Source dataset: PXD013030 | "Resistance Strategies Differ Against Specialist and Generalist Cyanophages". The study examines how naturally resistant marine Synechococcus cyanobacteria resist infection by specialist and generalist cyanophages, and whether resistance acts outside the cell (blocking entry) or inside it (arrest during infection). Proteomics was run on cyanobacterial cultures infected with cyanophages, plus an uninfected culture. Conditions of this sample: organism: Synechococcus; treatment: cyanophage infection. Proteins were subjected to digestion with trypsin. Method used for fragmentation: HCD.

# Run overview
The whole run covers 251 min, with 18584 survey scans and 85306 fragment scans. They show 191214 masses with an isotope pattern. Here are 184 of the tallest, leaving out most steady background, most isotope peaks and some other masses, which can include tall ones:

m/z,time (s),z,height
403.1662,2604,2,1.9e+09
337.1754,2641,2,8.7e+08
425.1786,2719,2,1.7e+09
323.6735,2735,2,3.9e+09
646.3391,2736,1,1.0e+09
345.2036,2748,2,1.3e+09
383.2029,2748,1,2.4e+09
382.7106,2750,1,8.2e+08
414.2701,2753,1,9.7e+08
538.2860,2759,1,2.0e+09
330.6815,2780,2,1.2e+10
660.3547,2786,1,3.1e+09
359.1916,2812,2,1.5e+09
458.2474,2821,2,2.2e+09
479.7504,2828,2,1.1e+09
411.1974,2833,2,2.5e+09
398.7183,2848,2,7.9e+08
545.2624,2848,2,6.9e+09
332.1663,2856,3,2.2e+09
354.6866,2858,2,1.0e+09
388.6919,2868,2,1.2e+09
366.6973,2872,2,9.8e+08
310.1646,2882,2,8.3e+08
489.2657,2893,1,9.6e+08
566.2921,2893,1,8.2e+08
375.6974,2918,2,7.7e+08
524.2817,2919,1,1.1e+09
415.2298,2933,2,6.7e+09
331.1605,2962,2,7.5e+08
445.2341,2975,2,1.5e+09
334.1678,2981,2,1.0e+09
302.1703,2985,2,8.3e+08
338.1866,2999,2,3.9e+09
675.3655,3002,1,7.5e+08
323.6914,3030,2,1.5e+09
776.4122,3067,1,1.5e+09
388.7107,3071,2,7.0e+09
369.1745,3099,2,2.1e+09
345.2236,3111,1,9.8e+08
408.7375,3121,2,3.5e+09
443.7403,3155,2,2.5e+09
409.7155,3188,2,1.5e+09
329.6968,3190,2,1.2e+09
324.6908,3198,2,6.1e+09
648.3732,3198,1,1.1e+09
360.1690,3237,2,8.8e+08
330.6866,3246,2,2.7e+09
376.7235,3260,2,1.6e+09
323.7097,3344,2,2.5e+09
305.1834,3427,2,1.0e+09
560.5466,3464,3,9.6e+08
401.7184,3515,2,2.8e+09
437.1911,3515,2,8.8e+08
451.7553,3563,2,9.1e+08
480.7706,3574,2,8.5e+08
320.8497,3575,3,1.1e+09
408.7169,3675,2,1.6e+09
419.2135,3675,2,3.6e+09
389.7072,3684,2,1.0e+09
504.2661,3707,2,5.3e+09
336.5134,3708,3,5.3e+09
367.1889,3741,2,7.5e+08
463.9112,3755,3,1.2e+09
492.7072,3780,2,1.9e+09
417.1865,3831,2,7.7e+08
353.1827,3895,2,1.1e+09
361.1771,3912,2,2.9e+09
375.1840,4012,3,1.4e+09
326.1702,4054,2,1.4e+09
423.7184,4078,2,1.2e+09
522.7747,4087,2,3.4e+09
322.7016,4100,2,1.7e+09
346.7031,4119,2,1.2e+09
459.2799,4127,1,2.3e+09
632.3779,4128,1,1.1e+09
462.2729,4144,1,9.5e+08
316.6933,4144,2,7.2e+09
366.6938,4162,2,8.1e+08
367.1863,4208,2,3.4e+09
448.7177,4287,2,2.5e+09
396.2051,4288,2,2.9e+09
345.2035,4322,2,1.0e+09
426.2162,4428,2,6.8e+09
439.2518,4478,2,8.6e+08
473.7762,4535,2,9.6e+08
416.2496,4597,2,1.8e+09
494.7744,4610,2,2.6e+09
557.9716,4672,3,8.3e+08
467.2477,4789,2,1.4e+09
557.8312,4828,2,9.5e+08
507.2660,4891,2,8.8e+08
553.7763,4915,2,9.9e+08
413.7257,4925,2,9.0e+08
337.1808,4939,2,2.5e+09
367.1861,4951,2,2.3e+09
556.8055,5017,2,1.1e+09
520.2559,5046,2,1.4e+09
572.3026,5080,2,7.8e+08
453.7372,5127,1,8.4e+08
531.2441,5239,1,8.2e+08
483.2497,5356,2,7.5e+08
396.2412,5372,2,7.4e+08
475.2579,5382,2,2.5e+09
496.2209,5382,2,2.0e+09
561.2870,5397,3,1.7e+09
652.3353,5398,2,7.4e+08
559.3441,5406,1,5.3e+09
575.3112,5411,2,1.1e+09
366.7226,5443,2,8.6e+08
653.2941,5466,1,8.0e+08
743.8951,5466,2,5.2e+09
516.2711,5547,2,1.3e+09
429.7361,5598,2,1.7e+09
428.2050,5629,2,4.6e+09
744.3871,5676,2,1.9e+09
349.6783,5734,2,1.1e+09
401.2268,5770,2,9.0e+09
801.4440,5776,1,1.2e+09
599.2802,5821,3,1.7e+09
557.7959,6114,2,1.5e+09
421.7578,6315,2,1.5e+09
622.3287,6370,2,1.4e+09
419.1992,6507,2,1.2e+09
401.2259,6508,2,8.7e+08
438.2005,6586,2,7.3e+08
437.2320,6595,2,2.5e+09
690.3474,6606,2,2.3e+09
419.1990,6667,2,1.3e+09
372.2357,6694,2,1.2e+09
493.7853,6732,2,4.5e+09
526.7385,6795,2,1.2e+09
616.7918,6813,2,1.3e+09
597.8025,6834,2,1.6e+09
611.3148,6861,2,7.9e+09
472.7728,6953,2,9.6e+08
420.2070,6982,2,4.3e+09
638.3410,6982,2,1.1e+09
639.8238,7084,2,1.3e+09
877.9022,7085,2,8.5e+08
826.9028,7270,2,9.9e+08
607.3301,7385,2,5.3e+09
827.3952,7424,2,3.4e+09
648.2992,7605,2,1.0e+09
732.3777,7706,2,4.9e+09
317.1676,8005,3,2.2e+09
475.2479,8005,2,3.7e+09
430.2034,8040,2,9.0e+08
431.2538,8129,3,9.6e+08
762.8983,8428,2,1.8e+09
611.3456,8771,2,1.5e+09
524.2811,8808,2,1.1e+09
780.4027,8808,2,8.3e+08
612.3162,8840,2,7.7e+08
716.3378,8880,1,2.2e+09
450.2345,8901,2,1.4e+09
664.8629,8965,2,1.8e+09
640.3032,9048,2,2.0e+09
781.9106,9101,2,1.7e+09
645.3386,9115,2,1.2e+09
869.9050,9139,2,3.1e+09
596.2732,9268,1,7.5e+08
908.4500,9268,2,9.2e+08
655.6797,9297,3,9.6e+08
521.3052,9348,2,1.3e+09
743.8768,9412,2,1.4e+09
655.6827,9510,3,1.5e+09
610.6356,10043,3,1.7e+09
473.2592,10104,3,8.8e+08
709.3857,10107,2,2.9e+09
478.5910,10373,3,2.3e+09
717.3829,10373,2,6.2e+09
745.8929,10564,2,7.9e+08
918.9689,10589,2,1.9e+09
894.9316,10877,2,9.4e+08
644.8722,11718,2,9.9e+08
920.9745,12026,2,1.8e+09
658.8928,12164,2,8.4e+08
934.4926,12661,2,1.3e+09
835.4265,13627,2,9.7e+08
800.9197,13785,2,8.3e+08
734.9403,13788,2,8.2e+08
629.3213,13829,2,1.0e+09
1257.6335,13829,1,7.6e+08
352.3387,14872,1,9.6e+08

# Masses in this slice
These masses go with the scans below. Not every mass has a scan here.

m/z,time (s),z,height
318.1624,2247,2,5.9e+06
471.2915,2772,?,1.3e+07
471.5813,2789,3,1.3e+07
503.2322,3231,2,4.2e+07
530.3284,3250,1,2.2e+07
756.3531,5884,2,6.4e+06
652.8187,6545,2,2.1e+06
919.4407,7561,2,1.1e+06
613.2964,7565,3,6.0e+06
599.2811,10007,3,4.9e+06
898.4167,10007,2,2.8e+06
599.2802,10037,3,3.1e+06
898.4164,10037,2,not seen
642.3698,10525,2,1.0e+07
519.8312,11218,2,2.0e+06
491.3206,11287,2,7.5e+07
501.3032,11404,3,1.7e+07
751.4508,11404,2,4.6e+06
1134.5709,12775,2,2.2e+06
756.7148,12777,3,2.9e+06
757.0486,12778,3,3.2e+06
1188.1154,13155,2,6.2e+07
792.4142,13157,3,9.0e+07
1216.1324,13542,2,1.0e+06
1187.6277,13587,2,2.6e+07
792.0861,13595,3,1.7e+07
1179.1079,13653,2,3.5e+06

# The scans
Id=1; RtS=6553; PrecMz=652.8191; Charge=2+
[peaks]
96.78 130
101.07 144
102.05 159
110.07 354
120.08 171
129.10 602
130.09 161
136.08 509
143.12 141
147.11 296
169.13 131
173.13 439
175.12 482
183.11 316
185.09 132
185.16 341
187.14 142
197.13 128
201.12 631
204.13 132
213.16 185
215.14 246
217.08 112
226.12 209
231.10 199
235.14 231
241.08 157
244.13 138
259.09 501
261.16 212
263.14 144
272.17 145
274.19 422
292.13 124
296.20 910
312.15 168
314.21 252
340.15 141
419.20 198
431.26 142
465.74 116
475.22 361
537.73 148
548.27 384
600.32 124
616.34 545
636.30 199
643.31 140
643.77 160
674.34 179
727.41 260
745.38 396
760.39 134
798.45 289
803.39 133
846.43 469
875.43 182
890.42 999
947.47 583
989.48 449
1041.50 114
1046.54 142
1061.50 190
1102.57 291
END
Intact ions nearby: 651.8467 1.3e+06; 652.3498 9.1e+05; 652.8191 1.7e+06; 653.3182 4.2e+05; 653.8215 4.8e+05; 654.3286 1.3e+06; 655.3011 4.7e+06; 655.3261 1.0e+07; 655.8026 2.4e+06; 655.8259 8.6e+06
Marked peaks: y_1 +R 175.12 | y_2 +V 274.19 | y_6 616.34 | y_7 +E 745.38 | y_8 +T 846.43 | y_9 +T 947.47 | y_10 +V 1046.54 | b_2 +EE 259.09 | b_2-H2O 241.08 | b_3-H2O 340.15 | a_1 102.05 | a_2 231.10
Putative peptide: EEVTTEGGLDVR
Confidence: high, 99%

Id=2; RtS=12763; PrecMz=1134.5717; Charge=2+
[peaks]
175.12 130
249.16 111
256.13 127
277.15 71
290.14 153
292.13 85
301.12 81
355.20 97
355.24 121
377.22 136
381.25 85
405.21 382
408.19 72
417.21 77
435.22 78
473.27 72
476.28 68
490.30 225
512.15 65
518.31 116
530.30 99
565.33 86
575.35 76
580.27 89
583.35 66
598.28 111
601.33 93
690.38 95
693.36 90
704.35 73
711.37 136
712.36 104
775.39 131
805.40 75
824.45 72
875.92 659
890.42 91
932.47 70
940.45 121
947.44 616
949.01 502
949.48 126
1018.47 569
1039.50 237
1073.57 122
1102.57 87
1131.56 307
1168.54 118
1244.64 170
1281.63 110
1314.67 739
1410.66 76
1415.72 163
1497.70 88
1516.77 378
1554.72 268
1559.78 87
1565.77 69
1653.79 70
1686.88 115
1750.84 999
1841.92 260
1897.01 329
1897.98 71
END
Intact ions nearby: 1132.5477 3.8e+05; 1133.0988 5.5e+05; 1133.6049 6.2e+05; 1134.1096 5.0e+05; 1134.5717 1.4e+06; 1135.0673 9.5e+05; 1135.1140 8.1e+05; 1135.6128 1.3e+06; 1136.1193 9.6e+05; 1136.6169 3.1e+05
Marked peaks: y_1 +R 175.12 | y_4 +TLS 476.28 | y_5 +V 575.35 | y_6 +D 690.38 | y_7 +D 805.40 | y_9 +YA 1039.50 | y_10 +E 1168.54 | y_11 +L 1281.63 | y_12 +E 1410.66 | y_13 +S 1497.70 | y_14 +G 1554.72 | y_15 +V 1653.79 | y_16 +P 1750.84 | y_16 2+ 875.92 | y_17 2+ +L 932.47 | b_4 405.21 | a_4 377.22 | internal AYG 292.13
Putative peptide: IAYGLPVGSELEYADDVTLSR
Confidence: high, 99%

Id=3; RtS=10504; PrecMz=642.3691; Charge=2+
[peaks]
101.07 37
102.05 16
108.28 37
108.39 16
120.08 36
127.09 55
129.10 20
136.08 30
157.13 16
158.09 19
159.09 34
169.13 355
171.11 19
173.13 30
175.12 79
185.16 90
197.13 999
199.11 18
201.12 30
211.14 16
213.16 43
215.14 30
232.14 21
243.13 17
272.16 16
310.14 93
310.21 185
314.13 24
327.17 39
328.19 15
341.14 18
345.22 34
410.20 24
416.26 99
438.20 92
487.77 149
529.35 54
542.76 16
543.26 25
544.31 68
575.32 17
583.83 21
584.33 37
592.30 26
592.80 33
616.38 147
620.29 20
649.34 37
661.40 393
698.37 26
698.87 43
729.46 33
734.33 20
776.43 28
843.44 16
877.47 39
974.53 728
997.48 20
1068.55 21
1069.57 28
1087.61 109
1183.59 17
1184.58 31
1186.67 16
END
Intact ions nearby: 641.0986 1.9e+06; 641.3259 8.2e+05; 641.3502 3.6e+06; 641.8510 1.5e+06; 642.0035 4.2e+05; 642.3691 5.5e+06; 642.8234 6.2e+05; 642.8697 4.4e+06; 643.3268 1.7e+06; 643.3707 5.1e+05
Marked peaks: y_1 +R 175.12 | y_5 661.40 | y_6 +D 776.43 | y_7 +T 877.47 | y_8 +P 974.53 | y_8 2+ 487.77 | y_9 +I 1087.61 | y_9 2+ 544.31 | y_10 +V 1186.67 | b_2 +PV 197.13 | b_3 +I 310.21 | y_1-NH3 158.09 | a_2 169.13 | internal PT-CO 171.11 | internal VI-CO 185.16 | internal PT 199.11 | internal IP 211.14 | internal VI 213.16 | internal PTD 314.13 | immonium Y 136.08
Putative peptide: PVIPTDPLIYR
Confidence: high, 99%

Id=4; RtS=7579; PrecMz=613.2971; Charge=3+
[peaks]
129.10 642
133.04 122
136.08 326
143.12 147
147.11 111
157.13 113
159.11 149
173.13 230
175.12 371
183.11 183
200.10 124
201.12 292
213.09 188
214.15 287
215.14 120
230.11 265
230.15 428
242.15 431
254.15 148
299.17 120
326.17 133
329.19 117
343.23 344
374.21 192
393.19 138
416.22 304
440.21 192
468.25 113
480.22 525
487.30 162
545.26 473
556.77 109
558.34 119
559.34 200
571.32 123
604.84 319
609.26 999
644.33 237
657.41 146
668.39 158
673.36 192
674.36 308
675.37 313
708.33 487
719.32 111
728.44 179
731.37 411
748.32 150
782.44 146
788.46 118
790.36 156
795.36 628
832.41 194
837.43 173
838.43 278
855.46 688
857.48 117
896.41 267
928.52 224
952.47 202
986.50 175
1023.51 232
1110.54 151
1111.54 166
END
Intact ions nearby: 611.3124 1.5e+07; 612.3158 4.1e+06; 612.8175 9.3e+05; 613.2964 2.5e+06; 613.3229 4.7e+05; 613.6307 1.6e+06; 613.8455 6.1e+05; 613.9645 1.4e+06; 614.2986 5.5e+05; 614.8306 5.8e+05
Marked peaks: y_1 +R 175.12 | y_3 +AM[Oxidation] 393.19 | y_4 +S 480.22 | y_5 +E 609.26 | y_6 +V 708.33 | y_7 +S 795.36 | y_8 +T 896.41 | y_13 2+ 748.32 | b_2 +TK 230.15 | b_3 +L 343.23 | b_6 +PDL 668.39 | b_7 +N 782.44 | y_4-CH4SO 416.22 | y_5-CH4SO 545.26 | y_6-CH4SO 644.33 | y_7-CH4SO 731.37 | y_8-CH4SO 832.41 | b_10-H2O 2+ 556.77 | internal LPD 326.17 | internal PDLN 440.21 | immonium C(cam) 133.04
Putative peptide: TKLPDLNC[Carbamidomethyl]TSVESAM[Oxidation]R
Confidence: high, 99%

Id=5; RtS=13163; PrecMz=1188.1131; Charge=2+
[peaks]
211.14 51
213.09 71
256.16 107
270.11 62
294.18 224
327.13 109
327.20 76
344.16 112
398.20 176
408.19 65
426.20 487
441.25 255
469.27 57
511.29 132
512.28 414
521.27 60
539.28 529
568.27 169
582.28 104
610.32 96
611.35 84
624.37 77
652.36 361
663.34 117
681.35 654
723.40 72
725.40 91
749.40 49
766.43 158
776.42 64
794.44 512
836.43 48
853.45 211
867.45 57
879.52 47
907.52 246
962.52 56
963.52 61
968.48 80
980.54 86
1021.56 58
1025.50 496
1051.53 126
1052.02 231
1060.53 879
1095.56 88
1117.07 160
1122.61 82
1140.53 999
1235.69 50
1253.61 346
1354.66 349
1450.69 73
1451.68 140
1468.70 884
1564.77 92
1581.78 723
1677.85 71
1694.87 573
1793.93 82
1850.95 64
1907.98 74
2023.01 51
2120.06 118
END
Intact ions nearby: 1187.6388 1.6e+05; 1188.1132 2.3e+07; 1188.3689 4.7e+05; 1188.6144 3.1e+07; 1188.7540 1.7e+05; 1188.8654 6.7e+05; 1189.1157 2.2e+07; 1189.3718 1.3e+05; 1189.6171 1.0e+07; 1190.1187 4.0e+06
Marked peaks: y_2 +FK 294.18 | y_3 +F 441.25 | y_4 +A 512.28 | y_5 +V 611.35 | y_6 +N 725.40 | y_7 +Q 853.45 | y_8 +D 968.48 | y_9 +G 1025.50 | y_10 +N[Deamidated] 1140.53 | y_11 +L 1253.61 | y_12 +T 1354.66 | y_13 +N 1468.70 | y_14 +I 1581.78 | y_15 +I 1694.87 | y_16 +V 1793.93 | y_17 +G 1850.95 | y_18 +G 1907.98 | y_19 +D 2023.01 | y_20 +P 2120.06 | y_20 2+ 1060.53 | y_21 2+ +L 1117.07 | b_3 +AAL 256.16 | b_8 681.35 | b_9 +I 794.44 | b_10 +I 907.52 | b_11 +N 1021.56 | b_12 +T 1122.61 | b_13 +L 1235.69 | y_7-NH3 836.43 | y_13-H2O 1450.69 | y_13-NH3 1451.68 | y_14-NH3 1564.77 | y_15-NH3 1677.85 | y_20-H2O 2+ 1051.53 | y_20-NH3 2+ 1052.02 | b_8-H2O 663.34 | b_9-H2O 776.42 | a_10 879.52 | internal LP 211.14 | internal PD 213.09 | internal PDG 270.11 | internal PDGG 327.13 | internal GGVI 327.20 | internal PDGGV 426.20 | internal PDGGVI 539.28
Putative peptide: AALPDGGVIINTLN[Deamidated]GDQNVAFFK
Confidence: high, 99%

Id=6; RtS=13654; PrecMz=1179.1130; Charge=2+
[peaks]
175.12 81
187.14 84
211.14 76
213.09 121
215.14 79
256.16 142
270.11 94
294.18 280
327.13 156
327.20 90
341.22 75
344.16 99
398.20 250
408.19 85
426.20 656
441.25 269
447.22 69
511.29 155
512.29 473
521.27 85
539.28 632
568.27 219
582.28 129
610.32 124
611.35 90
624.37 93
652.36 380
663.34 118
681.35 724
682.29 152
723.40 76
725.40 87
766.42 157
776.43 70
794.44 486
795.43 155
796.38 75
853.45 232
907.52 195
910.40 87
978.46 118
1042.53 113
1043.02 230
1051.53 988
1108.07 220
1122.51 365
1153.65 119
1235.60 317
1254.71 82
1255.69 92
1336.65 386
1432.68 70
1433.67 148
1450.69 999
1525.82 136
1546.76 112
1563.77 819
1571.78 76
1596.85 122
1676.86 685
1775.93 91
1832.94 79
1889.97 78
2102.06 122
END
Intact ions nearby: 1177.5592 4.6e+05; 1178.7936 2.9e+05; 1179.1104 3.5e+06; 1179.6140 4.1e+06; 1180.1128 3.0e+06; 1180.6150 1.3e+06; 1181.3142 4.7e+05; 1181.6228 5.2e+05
Against scan 5, this peptide measures about 18.00 Da lighter. The peaks in common include that scan's b_9, b_10, y_2, y_3, y_4, y_5, y_6 and y_7. Moved by the same mass: that scan's y_10 to 1122.51, y_11 to 1235.60, y_12 to 1336.65, y_13 to 1450.69, y_14 to 1563.77.
Marked peaks: y_2 +FK 294.18 | y_3 +F 441.25 | y_4 +A 512.29 | y_5 +V 611.35 | y_6 +N 725.40 | y_7 +Q 853.45 | y_10 +N[Ammonia-loss]GD 1122.51 | y_11 +L 1235.60 | y_12 +T 1336.65 | y_13 +N 1450.69 | y_14 +I 1563.77 | y_15 +I 1676.86 | y_16 +V 1775.93 | y_17 +G 1832.94 | y_18 +G 1889.97 | y_20 +PD 2102.06 | y_20 2+ 1051.53 | y_21 2+ +L 1108.07 | b_3 +AAL 256.16 | b_7 582.28 | b_8 +V 681.35 | b_9 +I 794.44 | b_10 +I 907.52 | y_13-H2O 1432.68 | y_13-NH3 1433.67 | y_14-NH3 1546.76 | y_20-H2O 2+ 1042.53 | y_20-NH3 2+ 1043.02 | b_8-H2O 663.34 | b_9-H2O 776.43 | internal TL-CO 187.14 | internal LP 211.14 | internal PD 213.09 | internal TL 215.14 | internal PDG 270.11 | internal PDGG 327.13 | internal GGVI 327.20 | internal IIN 341.22 | internal NTLN[Ammonia-loss] 426.20 | internal PDGGVI 539.28
Putative peptide: AALPDGGVIINTLN[Ammonia-loss]GDQNVAFFK
Confidence: medium, 70%
Runners-up: another sequence or form (very low, 30%)

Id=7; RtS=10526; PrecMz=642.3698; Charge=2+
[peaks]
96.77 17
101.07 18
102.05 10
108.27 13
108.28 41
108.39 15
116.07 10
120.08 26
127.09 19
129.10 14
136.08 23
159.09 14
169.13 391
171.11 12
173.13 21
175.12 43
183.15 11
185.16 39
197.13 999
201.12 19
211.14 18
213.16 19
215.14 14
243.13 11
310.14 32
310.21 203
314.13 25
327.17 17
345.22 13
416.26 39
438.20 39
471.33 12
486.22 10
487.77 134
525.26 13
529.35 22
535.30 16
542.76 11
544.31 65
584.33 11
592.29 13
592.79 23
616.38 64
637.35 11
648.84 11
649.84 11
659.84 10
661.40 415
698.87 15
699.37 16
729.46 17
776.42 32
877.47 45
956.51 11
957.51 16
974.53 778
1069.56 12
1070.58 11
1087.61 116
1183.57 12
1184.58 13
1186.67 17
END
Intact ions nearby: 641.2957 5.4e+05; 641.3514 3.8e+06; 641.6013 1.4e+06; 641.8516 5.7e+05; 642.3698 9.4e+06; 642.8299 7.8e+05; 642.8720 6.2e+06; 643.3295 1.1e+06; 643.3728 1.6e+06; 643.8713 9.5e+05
Same precursor as scan 3 and at about the same time. Shared peaks include scan 3's y_5, y_6, y_7, y_8, y_8 2+, y_9, y_9 2+ and y_10.
Marked peaks: y_1 +R 175.12 | y_5 661.40 | y_6 +D 776.42 | y_7 +T 877.47 | y_8 +P 974.53 | y_8 2+ 487.77 | y_9 +I 1087.61 | y_9 2+ 544.31 | y_10 +V 1186.67 | b_2 +PV 197.13 | b_3 +I 310.21 | y_8-H2O 956.51 | y_8-NH3 957.51 | y_9-NH3 1070.58 | y_9-H2O 2+ 535.30 | a_2 169.13 | internal IP-CO 183.15 | internal VI-CO 185.16 | internal IP 211.14 | internal VI 213.16 | internal PTD 314.13 | internal PTDPLI 637.35 | immonium Y 136.08
Putative peptide: PVIPTDPLIYR
Confidence: high, 99%

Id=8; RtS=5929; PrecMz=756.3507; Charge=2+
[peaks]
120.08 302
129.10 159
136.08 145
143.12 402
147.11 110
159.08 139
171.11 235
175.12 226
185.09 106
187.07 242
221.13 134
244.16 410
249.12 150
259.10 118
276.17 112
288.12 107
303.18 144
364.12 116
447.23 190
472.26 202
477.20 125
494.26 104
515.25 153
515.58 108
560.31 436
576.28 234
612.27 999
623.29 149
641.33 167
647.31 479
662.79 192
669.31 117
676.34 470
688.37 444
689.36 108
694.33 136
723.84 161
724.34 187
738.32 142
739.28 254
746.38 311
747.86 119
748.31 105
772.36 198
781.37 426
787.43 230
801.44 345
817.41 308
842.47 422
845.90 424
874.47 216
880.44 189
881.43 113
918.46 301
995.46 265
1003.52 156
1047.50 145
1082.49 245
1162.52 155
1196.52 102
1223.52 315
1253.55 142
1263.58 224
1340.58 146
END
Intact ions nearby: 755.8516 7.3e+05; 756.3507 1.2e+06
Marked peaks: y_1 +R 175.12 | y_5 447.23 | y_6 +E 576.28 | y_7 +A 647.31 | y_8 +V 746.38 | y_9 +A 817.41 | y_10 +T 918.46 | y_11 +E 1047.50 | y_12 +D 1162.52 | y_13 +T 1263.58 | b_2 +FT 249.12 | y_11-H2O 2+ 515.25 | y_13-H2O 2+ 623.29 | b_7-H2O 748.31 | a_2 221.13 | immonium F 120.08
Putative peptide: FTTDETAVAEGGSAR
Confidence: high, 99%

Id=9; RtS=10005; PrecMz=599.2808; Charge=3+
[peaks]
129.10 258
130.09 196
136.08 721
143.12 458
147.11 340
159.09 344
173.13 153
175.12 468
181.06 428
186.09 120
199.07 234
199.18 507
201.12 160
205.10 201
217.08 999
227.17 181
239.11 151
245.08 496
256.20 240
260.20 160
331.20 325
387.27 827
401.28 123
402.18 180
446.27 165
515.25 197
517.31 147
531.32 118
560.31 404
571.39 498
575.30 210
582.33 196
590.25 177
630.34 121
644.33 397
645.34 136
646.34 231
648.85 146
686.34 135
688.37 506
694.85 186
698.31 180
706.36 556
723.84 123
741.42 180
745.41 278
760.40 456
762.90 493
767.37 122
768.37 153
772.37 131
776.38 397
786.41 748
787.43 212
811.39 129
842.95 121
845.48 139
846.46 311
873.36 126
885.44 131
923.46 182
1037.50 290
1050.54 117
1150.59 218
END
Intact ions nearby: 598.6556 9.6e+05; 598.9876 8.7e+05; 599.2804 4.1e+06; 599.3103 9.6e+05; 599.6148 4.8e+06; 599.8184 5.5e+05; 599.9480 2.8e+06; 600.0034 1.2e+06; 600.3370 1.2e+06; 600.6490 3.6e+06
Marked peaks: y_1 +K 147.11 | y_2 +L 260.20 | y_3 +W 446.27 | y_6 +GQE 760.40 | y_7 +Y 923.46 | y_8 +N 1037.50 | y_9 +L 1150.59 | y_10 2+ +H 644.33 | y_11 2+ +T 694.85 | y_12 2+ +Y 776.38 | b_2 +DE 245.08 | b_7 873.36 | y_1-H2O 129.10 | y_1-NH3 130.09 | y_12-H2O 2+ 767.37 | a_2 217.08 | internal YTH 402.18 | immonium Y 136.08 | immonium W 159.09
Putative peptide: DEYTHLNYGQEWLK
Confidence: high, 99%

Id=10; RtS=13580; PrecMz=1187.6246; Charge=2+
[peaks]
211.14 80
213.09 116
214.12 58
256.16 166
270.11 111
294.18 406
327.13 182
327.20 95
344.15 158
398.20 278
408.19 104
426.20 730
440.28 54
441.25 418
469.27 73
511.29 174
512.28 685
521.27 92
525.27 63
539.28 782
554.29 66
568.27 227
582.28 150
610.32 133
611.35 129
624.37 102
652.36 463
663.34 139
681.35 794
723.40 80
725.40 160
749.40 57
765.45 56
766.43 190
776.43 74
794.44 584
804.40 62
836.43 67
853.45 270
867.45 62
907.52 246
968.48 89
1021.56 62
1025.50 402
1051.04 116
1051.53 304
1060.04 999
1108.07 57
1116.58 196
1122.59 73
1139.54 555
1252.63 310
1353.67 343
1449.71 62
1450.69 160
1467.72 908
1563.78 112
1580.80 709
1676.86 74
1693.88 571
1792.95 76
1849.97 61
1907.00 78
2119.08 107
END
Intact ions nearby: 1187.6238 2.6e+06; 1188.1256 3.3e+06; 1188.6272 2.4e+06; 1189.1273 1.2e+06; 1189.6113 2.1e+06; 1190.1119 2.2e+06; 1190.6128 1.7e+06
Compared with scan 5, this peptide measures about 0.98 Da lighter. Recurring here: scan 5's y_2, y_3, y_4, y_5, y_6, y_7, y_8 and y_9. Moved by the same mass: that scan's y_10 to 1139.54, y_11 to 1252.63, y_12 to 1353.67, y_13 to 1467.72, y_14 to 1580.80.
Marked peaks: y_2 +FK 294.18 | y_3 +F 441.25 | y_4 +A 512.28 | y_5 +V 611.35 | y_6 +N 725.40 | y_7 +Q 853.45 | y_8 +D 968.48 | y_9 +G 1025.50 | y_10 +N 1139.54 | y_11 +L 1252.63 | y_12 +T 1353.67 | y_13 +N 1467.72 | y_14 +I 1580.80 | y_15 +I 1693.88 | y_16 +V 1792.95 | y_17 +G 1849.97 | y_18 +G 1907.00 | y_20 +PD 2119.08 | y_20 2+ 1060.04 | y_21 2+ +L 1116.58 | b_3 +AAL 256.16 | b_6 +PDG 525.27 | b_7 +G 582.28 | b_8 +V 681.35 | b_9 +I 794.44 | b_10 +I 907.52 | b_11 +N 1021.56 | y_7-NH3 836.43 | y_13-H2O 1449.71 | y_13-NH3 1450.69 | y_14-NH3 1563.78 | y_15-NH3 1676.86 | y_20-H2O 2+ 1051.04 | y_20-NH3 2+ 1051.53 | y_21-NH3 2+ 1108.07 | b_8-H2O 663.34 | b_9-H2O 776.43 | a_7 554.29 | internal LP 211.14 | internal PD 213.09 | internal NV 214.12 | internal PDG 270.11 | internal PDGG 327.13 | internal GGVI 327.20 | internal PDGGV 426.20 | internal VIIN 440.28 | internal PDGGVI 539.28
Putative peptide: AALPDGGVIINTLNGDQNVAFFK
Confidence: high, 99%

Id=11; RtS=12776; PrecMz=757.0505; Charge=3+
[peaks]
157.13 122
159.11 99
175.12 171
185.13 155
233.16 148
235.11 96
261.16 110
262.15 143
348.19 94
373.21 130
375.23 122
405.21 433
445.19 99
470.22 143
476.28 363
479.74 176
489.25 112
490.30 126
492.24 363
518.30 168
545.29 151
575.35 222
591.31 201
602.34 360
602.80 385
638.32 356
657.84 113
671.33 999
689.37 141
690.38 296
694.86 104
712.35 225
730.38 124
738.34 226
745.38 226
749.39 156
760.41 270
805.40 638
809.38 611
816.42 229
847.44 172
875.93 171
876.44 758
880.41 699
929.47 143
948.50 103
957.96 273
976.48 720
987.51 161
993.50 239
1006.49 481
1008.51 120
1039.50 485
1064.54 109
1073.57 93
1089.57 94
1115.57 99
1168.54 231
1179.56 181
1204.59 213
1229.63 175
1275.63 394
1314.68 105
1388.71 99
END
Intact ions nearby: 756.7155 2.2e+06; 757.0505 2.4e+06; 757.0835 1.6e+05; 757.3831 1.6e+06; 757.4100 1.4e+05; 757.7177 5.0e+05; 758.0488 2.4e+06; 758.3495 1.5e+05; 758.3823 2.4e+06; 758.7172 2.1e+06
Marked peaks: y_1 +R 175.12 | y_2 +S 262.15 | y_3 +L 375.23 | y_4 +T 476.28 | y_5 +V 575.35 | y_6 +D 690.38 | y_7 +D 805.40 | y_8 +A 876.44 | y_9 +Y 1039.50 | y_10 +E 1168.54 | y_16 2+ 875.93 | b_2 +IA 185.13 | b_3 +Y 348.19 | b_4 +G 405.21 | b_5 +L 518.30 | b_10 987.51 | b_12 +LE 1229.63 | a_2 157.13 | a_5 490.30 | internal PVGSE 470.22
Putative peptide: IAYGLPVGSELEYADDVTLSR as its M+1 isotope
Confidence: high, 99%

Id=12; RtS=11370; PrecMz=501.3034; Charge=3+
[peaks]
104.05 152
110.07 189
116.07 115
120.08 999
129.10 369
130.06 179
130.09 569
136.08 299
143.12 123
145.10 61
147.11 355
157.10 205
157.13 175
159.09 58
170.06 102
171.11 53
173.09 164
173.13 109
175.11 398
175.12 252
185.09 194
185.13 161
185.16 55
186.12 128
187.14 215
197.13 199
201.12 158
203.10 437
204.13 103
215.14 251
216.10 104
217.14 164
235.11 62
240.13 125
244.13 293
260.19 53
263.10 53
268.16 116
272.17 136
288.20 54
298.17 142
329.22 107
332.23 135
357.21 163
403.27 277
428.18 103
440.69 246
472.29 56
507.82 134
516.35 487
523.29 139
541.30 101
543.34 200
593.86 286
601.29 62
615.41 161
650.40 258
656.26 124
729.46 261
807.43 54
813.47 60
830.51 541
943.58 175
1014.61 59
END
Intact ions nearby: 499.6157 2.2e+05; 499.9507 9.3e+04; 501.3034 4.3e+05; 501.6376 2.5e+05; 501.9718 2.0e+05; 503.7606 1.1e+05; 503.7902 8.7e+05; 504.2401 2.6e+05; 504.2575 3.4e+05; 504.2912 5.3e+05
Marked peaks: y_1 +K 147.11 | y_2 +K[Carbamidomethyl] 332.23 | y_3 +A 403.27 | y_4 +L 516.35 | y_5 +V 615.41 | y_6 +N 729.46 | y_7 +T 830.51 | y_8 +I 943.58 | y_8 2+ 472.29 | y_9 2+ +A 507.82 | y_10 2+ +A 543.34 | y_11 2+ +T 593.86 | y_12 2+ +L 650.40 | b_2 +TT 203.10 | y_1-H2O 129.10 | y_1-NH3 130.09 | y_7-NH3 813.47 | b_2-H2O 185.09 | b_3-H2O 298.17 | b_6-H2O 541.30 | a_2 175.11 | internal TA-CO 145.10 | internal AI-CO 157.13 | internal TA 173.09 | internal AI 185.13 | internal TL-CO 187.14 | internal TL-H2O 197.13 | internal TL 215.14 | internal TN 216.10 | internal TAA 244.13 | internal LTAA 357.21
Putative peptide: TTLTAAITNVLAK[Carbamidomethyl]K
Confidence: medium, 75%
Runners-up: another sequence or form (very low, 25%)

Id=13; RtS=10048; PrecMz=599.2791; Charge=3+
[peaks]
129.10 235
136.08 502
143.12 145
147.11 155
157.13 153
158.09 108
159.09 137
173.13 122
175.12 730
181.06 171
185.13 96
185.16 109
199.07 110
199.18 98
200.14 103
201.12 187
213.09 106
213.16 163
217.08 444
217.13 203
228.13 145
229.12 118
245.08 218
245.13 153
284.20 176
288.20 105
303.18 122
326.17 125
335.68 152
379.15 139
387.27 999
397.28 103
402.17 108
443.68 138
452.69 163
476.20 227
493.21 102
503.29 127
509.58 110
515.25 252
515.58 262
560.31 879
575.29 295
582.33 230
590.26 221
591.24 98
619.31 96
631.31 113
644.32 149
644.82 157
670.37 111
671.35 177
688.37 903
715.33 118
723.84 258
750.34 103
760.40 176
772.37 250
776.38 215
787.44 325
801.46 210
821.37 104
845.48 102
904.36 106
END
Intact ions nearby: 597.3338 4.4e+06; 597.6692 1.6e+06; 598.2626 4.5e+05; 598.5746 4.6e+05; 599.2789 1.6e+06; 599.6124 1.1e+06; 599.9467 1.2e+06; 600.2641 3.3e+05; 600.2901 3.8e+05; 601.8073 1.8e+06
Same precursor as scan 9. Recurring here: scan 9's b_2, y_1, y_6, y_10 2+ and y_12 2+.
Marked peaks: y_1 +K 147.11 | y_6 760.40 | y_10 2+ 644.32 | y_12 2+ +YT 776.38 | b_2 +DE 245.08 | y_1-H2O 129.10 | a_2 217.08 | immonium Y 136.08 | immonium W 159.09 | y_10 2+ 13C 644.82
Putative peptide: DEYTHLNYGQEWLK
Confidence: fairly high, 90%

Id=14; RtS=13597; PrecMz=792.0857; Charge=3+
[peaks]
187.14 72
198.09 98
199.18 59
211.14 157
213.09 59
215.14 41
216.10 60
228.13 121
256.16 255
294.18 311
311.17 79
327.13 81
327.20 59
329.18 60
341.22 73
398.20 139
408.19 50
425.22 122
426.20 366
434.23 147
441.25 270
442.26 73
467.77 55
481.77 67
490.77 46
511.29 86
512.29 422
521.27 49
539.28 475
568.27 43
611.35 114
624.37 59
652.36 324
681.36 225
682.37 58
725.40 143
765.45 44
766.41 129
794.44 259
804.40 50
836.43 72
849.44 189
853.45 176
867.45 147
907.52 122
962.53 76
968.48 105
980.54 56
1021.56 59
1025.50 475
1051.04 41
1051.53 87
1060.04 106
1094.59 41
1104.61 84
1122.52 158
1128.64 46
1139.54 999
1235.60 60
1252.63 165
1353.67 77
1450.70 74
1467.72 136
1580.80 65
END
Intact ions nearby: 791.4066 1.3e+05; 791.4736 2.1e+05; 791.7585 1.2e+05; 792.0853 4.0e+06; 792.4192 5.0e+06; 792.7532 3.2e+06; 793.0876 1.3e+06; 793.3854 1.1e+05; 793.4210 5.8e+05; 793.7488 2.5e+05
Same neutral mass as scan 10, at another charge and at about the same time. Recurring here: scan 10's y_8, y_9, y_10, y_11, y_12, y_13, y_14 and y_20 2+.
Marked peaks: y_2 +FK 294.18 | y_3 +F 441.25 | y_4 +A 512.29 | y_5 +V 611.35 | y_6 +N 725.40 | y_7 +Q 853.45 | y_8 +D 968.48 | y_9 +G 1025.50 | y_10 +N 1139.54 | y_11 +L 1252.63 | y_12 +T 1353.67 | y_13 +N 1467.72 | y_14 +I 1580.80 | y_20 2+ 1060.04 | b_3 +AAL 256.16 | b_8 681.36 | b_9 +I 794.44 | b_10 +I 907.52 | b_11 +N 1021.56 | y_7-NH3 836.43 | y_10-NH3 1122.52 | y_11-NH3 1235.60 | y_13-NH3 1450.70 | y_20-H2O 2+ 1051.04 | y_20-NH3 2+ 1051.53 | internal TL-CO 187.14 | internal NT-H2O 198.09 | internal LP 211.14 | internal PD 213.09 | internal TL 215.14 | internal NT 216.10 | internal IN 228.13 | internal INT-H2O 311.17 | internal PDGG 327.13 | internal GGVI 327.20 | internal INT 329.18 | internal IIN 341.22 | internal PDGGV 426.20 | internal PDGGVI 539.28
Putative peptide: AALPDGGVIINTLNGDQNVAFFK
Confidence: high, 99%

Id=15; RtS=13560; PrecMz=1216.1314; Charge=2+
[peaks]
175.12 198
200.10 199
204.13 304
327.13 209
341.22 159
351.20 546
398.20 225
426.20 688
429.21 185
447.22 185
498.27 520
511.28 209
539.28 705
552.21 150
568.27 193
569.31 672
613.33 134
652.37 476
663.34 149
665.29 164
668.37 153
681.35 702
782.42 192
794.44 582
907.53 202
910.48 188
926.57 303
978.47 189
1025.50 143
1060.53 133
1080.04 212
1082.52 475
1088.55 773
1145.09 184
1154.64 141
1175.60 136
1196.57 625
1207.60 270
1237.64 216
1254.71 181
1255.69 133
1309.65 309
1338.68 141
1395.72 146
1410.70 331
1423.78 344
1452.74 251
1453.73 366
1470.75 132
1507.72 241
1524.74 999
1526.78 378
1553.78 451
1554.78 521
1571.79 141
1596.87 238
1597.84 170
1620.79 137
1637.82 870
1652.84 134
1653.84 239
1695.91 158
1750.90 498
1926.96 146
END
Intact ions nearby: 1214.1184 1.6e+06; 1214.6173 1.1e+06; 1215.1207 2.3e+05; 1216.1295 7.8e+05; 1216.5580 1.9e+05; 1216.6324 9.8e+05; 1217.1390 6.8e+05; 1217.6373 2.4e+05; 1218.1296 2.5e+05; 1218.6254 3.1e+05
Marked peaks: none
Putative peptide: not identified

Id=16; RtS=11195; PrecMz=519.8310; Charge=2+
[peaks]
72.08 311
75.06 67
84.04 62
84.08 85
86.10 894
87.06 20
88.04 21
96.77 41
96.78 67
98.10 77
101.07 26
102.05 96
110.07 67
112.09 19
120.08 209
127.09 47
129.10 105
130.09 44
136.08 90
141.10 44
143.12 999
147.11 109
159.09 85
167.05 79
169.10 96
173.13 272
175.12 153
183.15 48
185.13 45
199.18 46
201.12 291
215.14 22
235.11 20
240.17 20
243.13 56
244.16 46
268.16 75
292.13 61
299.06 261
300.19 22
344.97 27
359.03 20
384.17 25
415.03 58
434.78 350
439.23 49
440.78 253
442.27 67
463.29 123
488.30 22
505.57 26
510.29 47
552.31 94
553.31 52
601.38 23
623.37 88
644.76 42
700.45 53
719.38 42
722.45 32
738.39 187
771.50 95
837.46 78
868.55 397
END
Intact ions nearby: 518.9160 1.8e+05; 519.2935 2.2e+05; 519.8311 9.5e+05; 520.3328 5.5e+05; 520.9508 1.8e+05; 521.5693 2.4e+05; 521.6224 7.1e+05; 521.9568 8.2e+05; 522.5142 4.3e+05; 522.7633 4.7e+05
Marked peaks: y_1 +K 147.11 | y_4 +ELV 488.30 | y_5 +L 601.38 | y_6 +V 700.45 | y_7 +A 771.50 | y_8 +P 868.55 | y_8 2+ 434.78 | b_2 +[Carbamidomethyl]-IP 268.16 | y_1-H2O 129.10 | y_1-NH3 130.09 | a_1 143.12 | a_2 240.17 | internal PA-CO 141.10 | internal PA 169.10 | internal LE-CO 215.14 | internal LE 243.13 | internal PAVLE 510.29 | internal PAVLEL 623.37 | immonium V 72.08 | immonium E-H2O 84.04 | immonium K-NH3 84.08 | immonium L/I 86.10 | immonium E 102.05
Putative peptide: [Carbamidomethyl]-IPAVLELVK
Confidence: fairly high, 85%
Runners-up: another sequence or form (very low, 15%)

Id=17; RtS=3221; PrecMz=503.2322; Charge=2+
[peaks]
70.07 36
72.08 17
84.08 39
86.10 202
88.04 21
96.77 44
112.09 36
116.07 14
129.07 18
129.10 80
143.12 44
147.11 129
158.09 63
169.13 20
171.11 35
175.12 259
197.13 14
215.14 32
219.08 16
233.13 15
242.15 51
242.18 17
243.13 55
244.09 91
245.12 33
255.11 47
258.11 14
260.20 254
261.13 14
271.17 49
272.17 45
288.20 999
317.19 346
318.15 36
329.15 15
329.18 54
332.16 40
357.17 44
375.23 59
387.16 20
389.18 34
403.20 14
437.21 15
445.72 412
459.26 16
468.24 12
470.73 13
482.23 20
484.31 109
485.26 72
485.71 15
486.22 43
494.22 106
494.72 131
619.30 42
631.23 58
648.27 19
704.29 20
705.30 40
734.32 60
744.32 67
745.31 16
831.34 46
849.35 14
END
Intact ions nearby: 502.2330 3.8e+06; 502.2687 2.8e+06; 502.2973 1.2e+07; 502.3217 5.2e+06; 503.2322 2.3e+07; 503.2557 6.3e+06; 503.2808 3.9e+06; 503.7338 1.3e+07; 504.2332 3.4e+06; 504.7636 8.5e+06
Marked peaks: y_1 +R 175.12 | y_3 +LS 375.23 | y_5 +DE 619.30 | y_6 +D 734.32 | y_7 2+ +R 445.72 | b_3 +DRD 387.16 | b_5 +DE 631.23 | b_6 +L 744.32 | b_7 +S 831.34 | y_1-NH3 158.09 | y_2-NH3 245.12 | y_7-NH3 2+ 437.21 | b_2-NH3 255.11 | a_1 88.04 | precursor-H2O 2+ 494.22 | precursor-NH3 2+ 494.72 | immonium L/I 86.10 | immonium R-NH3 112.09
Putative peptide: DRDDELSR
Confidence: high, 99%

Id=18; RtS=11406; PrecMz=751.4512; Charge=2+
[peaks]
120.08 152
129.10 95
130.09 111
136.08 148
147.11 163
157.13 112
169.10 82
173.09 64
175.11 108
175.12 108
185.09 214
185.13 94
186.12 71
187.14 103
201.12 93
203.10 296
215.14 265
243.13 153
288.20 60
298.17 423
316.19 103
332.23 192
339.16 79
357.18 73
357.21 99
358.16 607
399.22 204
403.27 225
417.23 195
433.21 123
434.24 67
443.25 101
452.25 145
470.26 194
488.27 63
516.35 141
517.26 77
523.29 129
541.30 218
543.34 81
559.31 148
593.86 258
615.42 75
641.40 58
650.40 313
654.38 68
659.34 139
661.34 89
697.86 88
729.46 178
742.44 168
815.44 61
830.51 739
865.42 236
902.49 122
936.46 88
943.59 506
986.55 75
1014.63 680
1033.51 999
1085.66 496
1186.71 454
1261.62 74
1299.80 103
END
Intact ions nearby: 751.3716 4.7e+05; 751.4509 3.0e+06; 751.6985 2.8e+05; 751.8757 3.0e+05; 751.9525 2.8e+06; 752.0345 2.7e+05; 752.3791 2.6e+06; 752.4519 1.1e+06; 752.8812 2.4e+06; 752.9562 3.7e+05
Marked peaks: y_1 +K 147.11 | y_2 +K[Carbamidomethyl] 332.23 | y_3 +A 403.27 | y_4 +L 516.35 | y_5 +V 615.42 | y_6 +N 729.46 | y_7 +T 830.51 | y_8 +I 943.59 | y_9 +A 1014.63 | y_10 +A 1085.66 | y_10 2+ 543.34 | y_11 +T 1186.71 | y_11 2+ 593.86 | y_12 +L 1299.80 | y_12 2+ 650.40 | b_2 +TT 203.10 | b_3 +L 316.19 | b_4 +T 417.23 | b_5 +A 488.27 | b_6 +A 559.31 | b_10 986.55 | y_1-H2O 129.10 | y_1-NH3 130.09 | y_12-H2O 2+ 641.40 | b_2-H2O 185.09 | b_3-H2O 298.17 | b_4-H2O 399.22 | b_5-H2O 470.26 | b_6-H2O 541.30 | b_7-H2O 654.38 | a_2 175.11 | precursor-H2O 2+ 742.44 | internal AI-CO 157.13 | internal TA 173.09 | internal AI 185.13 | internal TL-CO 187.14 | internal TL 215.14 | internal LTAA 357.21
Putative peptide: TTLTAAITNVLAK[Carbamidomethyl]K
Confidence: fairly high, 90%

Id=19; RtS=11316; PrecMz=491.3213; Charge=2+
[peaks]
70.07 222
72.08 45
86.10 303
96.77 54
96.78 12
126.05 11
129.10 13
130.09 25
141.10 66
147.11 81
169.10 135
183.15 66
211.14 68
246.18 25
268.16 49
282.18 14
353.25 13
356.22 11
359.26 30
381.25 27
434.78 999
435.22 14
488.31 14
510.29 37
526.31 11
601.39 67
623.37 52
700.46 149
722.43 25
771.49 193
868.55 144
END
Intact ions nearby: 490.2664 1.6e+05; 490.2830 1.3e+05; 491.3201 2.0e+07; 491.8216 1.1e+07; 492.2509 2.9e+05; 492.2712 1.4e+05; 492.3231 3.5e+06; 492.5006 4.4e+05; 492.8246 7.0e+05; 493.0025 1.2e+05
Compared with scan 16, this peptide measures about 57.02 Da lighter. Shared peaks include scan 16's y_1, y_4, y_5, y_6, y_7, y_8 and y_8 2+. Moved by the same mass: scan 16's b_2 to 211.14.
Marked peaks: y_1 +K 147.11 | y_2 +V 246.18 | y_3 +L 359.26 | y_4 +E 488.31 | y_5 +L 601.39 | y_6 +V 700.46 | y_7 +A 771.49 | y_8 +P 868.55 | y_8 2+ 434.78 | b_2 +IP 211.14 | b_3 +A 282.18 | b_4 +V 381.25 | b_6 +LE 623.37 | y_1-H2O 129.10 | y_1-NH3 130.09 | a_2 183.15 | a_4 353.25 | internal PA-CO 141.10 | internal PA 169.10 | internal PAV 268.16 | internal LEL 356.22 | internal PAVLE 510.29 | immonium P 70.07 | immonium V 72.08 | immonium L/I 86.10
Putative peptide: IPAVLELVK
Confidence: high, 99%

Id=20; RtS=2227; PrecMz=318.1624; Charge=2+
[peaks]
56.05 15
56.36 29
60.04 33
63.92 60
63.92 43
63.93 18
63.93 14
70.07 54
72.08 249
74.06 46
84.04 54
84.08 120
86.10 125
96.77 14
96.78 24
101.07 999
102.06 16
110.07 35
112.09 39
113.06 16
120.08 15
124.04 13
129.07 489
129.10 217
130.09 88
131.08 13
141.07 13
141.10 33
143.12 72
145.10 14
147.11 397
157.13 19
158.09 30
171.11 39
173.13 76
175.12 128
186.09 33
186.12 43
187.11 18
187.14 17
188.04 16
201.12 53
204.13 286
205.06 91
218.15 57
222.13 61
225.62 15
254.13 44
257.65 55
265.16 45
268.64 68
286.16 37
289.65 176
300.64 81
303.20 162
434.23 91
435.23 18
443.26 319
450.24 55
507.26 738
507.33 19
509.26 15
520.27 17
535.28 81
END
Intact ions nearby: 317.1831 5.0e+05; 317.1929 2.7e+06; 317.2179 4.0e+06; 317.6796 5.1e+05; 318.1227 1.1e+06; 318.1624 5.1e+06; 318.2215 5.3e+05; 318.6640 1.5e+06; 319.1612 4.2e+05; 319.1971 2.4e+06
Marked peaks: y_1 +K 147.11 | y_2 +G 204.13 | y_3 +V 303.20 | y_4 +M[Oxidation] 450.24 | y_4 2+ 225.62 | y_5 +G 507.26 | y_5 2+ 254.13 | y_6 2+ +A 289.65 | b_2 +GA 129.07 | b_3 +G 186.09 | y_1-H2O 129.10 | y_1-NH3 130.09 | y_2-H2O 186.12 | y_2-NH3 187.11 | y_5-CH4SO 443.26 | y_5-CH4SO 2+ 222.13 | y_6-CH4SO 2+ 257.65 | a_2 101.07 | a_3 158.09 | precursor-CH4SO 2+ 286.16 | internal GM[Oxidation] 205.06 | immonium V 72.08 | immonium K-NH3 84.08
Putative peptide: GAGM[Oxidation]VGK
Confidence: high, 99%

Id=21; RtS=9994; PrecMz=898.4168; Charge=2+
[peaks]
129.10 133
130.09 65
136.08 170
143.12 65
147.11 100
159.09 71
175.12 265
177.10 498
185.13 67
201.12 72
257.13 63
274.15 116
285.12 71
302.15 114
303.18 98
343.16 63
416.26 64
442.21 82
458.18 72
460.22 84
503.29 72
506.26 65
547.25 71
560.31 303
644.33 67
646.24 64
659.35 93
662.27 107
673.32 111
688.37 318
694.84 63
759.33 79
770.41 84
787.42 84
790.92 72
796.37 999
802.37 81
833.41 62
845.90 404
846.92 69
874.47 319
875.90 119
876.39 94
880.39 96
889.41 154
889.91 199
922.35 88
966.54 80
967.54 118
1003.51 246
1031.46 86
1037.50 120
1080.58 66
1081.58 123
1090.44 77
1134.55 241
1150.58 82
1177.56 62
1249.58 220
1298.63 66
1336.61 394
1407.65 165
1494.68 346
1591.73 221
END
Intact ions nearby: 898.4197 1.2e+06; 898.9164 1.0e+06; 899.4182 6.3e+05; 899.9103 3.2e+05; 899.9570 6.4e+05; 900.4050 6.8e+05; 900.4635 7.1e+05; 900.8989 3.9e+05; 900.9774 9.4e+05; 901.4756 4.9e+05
The same neutral mass as scan 9, in a different charge state and at about the same time. Shared peaks include that scan's y_1, y_8, y_9, y_10 2+ and y_11 2+.
Marked peaks: y_1 +K 147.11 | y_8 1037.50 | y_9 +L 1150.58 | y_10 2+ +H 644.33 | y_11 2+ +T 694.84 | b_5 646.24 | b_6 +L 759.33 | y_1-H2O 129.10 | y_1-NH3 130.09 | precursor-H2O 2+ 889.41 | precursor-NH3 2+ 889.91 | immonium Y 136.08 | immonium W 159.09
Putative peptide: DEYTHLNYGQEWLK
Confidence: fairly high, 90%

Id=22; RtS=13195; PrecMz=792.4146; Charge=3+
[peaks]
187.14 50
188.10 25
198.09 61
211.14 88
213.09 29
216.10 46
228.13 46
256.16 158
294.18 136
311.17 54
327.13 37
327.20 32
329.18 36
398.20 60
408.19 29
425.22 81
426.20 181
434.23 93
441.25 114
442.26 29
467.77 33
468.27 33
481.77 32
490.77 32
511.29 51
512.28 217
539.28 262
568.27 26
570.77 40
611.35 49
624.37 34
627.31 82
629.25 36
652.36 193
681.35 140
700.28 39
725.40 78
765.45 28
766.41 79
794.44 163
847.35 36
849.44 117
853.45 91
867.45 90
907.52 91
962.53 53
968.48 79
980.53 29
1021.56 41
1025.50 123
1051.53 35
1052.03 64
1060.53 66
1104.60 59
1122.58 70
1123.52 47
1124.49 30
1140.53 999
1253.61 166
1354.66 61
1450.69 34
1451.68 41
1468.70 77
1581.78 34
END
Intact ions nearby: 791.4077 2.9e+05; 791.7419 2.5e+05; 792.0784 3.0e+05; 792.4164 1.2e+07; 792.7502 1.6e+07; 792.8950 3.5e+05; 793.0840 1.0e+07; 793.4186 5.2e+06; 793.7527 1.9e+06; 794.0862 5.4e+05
Same neutral mass as scan 5, at another charge. The peaks in common include scan 5's y_8, y_9, y_10, y_11, y_12, y_13, y_14 and y_20 2+.
Marked peaks: y_2 +FK 294.18 | y_3 +F 441.25 | y_4 +A 512.28 | y_5 +V 611.35 | y_6 +N 725.40 | y_7 +Q 853.45 | y_8 +D 968.48 | y_9 +G 1025.50 | y_10 +N[Deamidated] 1140.53 | y_10 2+ 570.77 | y_11 +L 1253.61 | y_11 2+ 627.31 | y_12 +T 1354.66 | y_13 +N 1468.70 | y_14 +I 1581.78 | y_20 2+ 1060.53 | b_3 +AAL 256.16 | b_8 681.35 | b_9 +I 794.44 | b_10 +I 907.52 | b_11 +N 1021.56 | y_13-H2O 1450.69 | y_13-NH3 1451.68 | y_20-H2O 2+ 1051.53 | y_20-NH3 2+ 1052.03 | b_12-H2O 1104.60 | internal NT-CO 188.10 | internal NT-H2O 198.09 | internal LP 211.14 | internal PD 213.09 | internal NT 216.10 | internal IN 228.13 | internal INT-H2O 311.17 | internal PDGG 327.13 | internal GGVI 327.20 | internal INT 329.18 | internal PDGGV 426.20 | internal PDGGVI 539.28
Putative peptide: AALPDGGVIINTLN[Deamidated]GDQNVAFFK
Confidence: high, 99%

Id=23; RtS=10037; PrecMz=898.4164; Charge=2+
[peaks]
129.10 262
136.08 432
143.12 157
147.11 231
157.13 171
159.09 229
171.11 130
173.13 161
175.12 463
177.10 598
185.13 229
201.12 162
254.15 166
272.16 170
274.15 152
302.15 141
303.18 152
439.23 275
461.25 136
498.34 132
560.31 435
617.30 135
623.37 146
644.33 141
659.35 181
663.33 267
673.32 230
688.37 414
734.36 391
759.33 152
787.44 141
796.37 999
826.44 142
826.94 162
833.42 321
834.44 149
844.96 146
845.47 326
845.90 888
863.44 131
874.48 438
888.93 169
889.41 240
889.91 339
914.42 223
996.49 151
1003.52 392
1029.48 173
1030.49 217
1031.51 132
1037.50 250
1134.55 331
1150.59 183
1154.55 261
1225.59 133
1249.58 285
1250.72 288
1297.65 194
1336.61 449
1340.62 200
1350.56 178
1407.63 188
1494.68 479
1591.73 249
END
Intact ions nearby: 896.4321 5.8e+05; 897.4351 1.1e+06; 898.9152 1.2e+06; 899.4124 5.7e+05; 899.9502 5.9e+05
Same precursor as scan 21. The peaks in common include that scan's b_6, y_1, y_8, y_9 and y_10 2+.
Marked peaks: y_1 +K 147.11 | y_8 1037.50 | y_9 +L 1150.59 | y_10 2+ +H 644.33 | b_6 759.33 | b_11 1350.56 | y_1-H2O 129.10 | precursor-H2O 2+ 889.41 | precursor-NH3 2+ 889.91 | immonium Y 136.08 | immonium W 159.09
Putative peptide: DEYTHLNYGQEWLK
Confidence: fairly high, 90%

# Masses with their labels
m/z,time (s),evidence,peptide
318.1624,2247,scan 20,GAGM[Oxidation]VGK
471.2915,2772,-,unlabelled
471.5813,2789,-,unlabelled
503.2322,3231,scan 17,DRDDELSR
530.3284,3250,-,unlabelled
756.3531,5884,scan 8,FTTDETAVAEGGSAR
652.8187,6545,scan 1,EEVTTEGGLDVR
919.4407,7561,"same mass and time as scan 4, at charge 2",TKLPDLNC[Carbamidomethyl]TSVESAM[Oxidation]R
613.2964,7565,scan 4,TKLPDLNC[Carbamidomethyl]TSVESAM[Oxidation]R
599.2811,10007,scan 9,DEYTHLNYGQEWLK
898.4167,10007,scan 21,DEYTHLNYGQEWLK
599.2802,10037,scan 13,DEYTHLNYGQEWLK
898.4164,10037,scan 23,DEYTHLNYGQEWLK
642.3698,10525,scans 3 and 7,PVIPTDPLIYR
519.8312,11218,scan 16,[Carbamidomethyl]-IPAVLELVK
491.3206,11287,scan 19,IPAVLELVK
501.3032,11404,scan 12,TTLTAAITNVLAK[Carbamidomethyl]K (uncertain)
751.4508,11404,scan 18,TTLTAAITNVLAK[Carbamidomethyl]K
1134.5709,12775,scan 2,IAYGLPVGSELEYADDVTLSR
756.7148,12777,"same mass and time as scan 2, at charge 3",IAYGLPVGSELEYADDVTLSR
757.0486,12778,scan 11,IAYGLPVGSELEYADDVTLSR as its M+1 isotope
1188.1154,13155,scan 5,AALPDGGVIINTLN[Deamidated]GDQNVAFFK
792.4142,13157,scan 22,AALPDGGVIINTLN[Deamidated]GDQNVAFFK
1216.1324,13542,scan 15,unlabelled
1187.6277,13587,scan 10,AALPDGGVIINTLNGDQNVAFFK
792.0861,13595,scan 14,AALPDGGVIINTLNGDQNVAFFK
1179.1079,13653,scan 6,AALPDGGVIINTLN[Ammonia-loss]GDQNVAFFK (uncertain)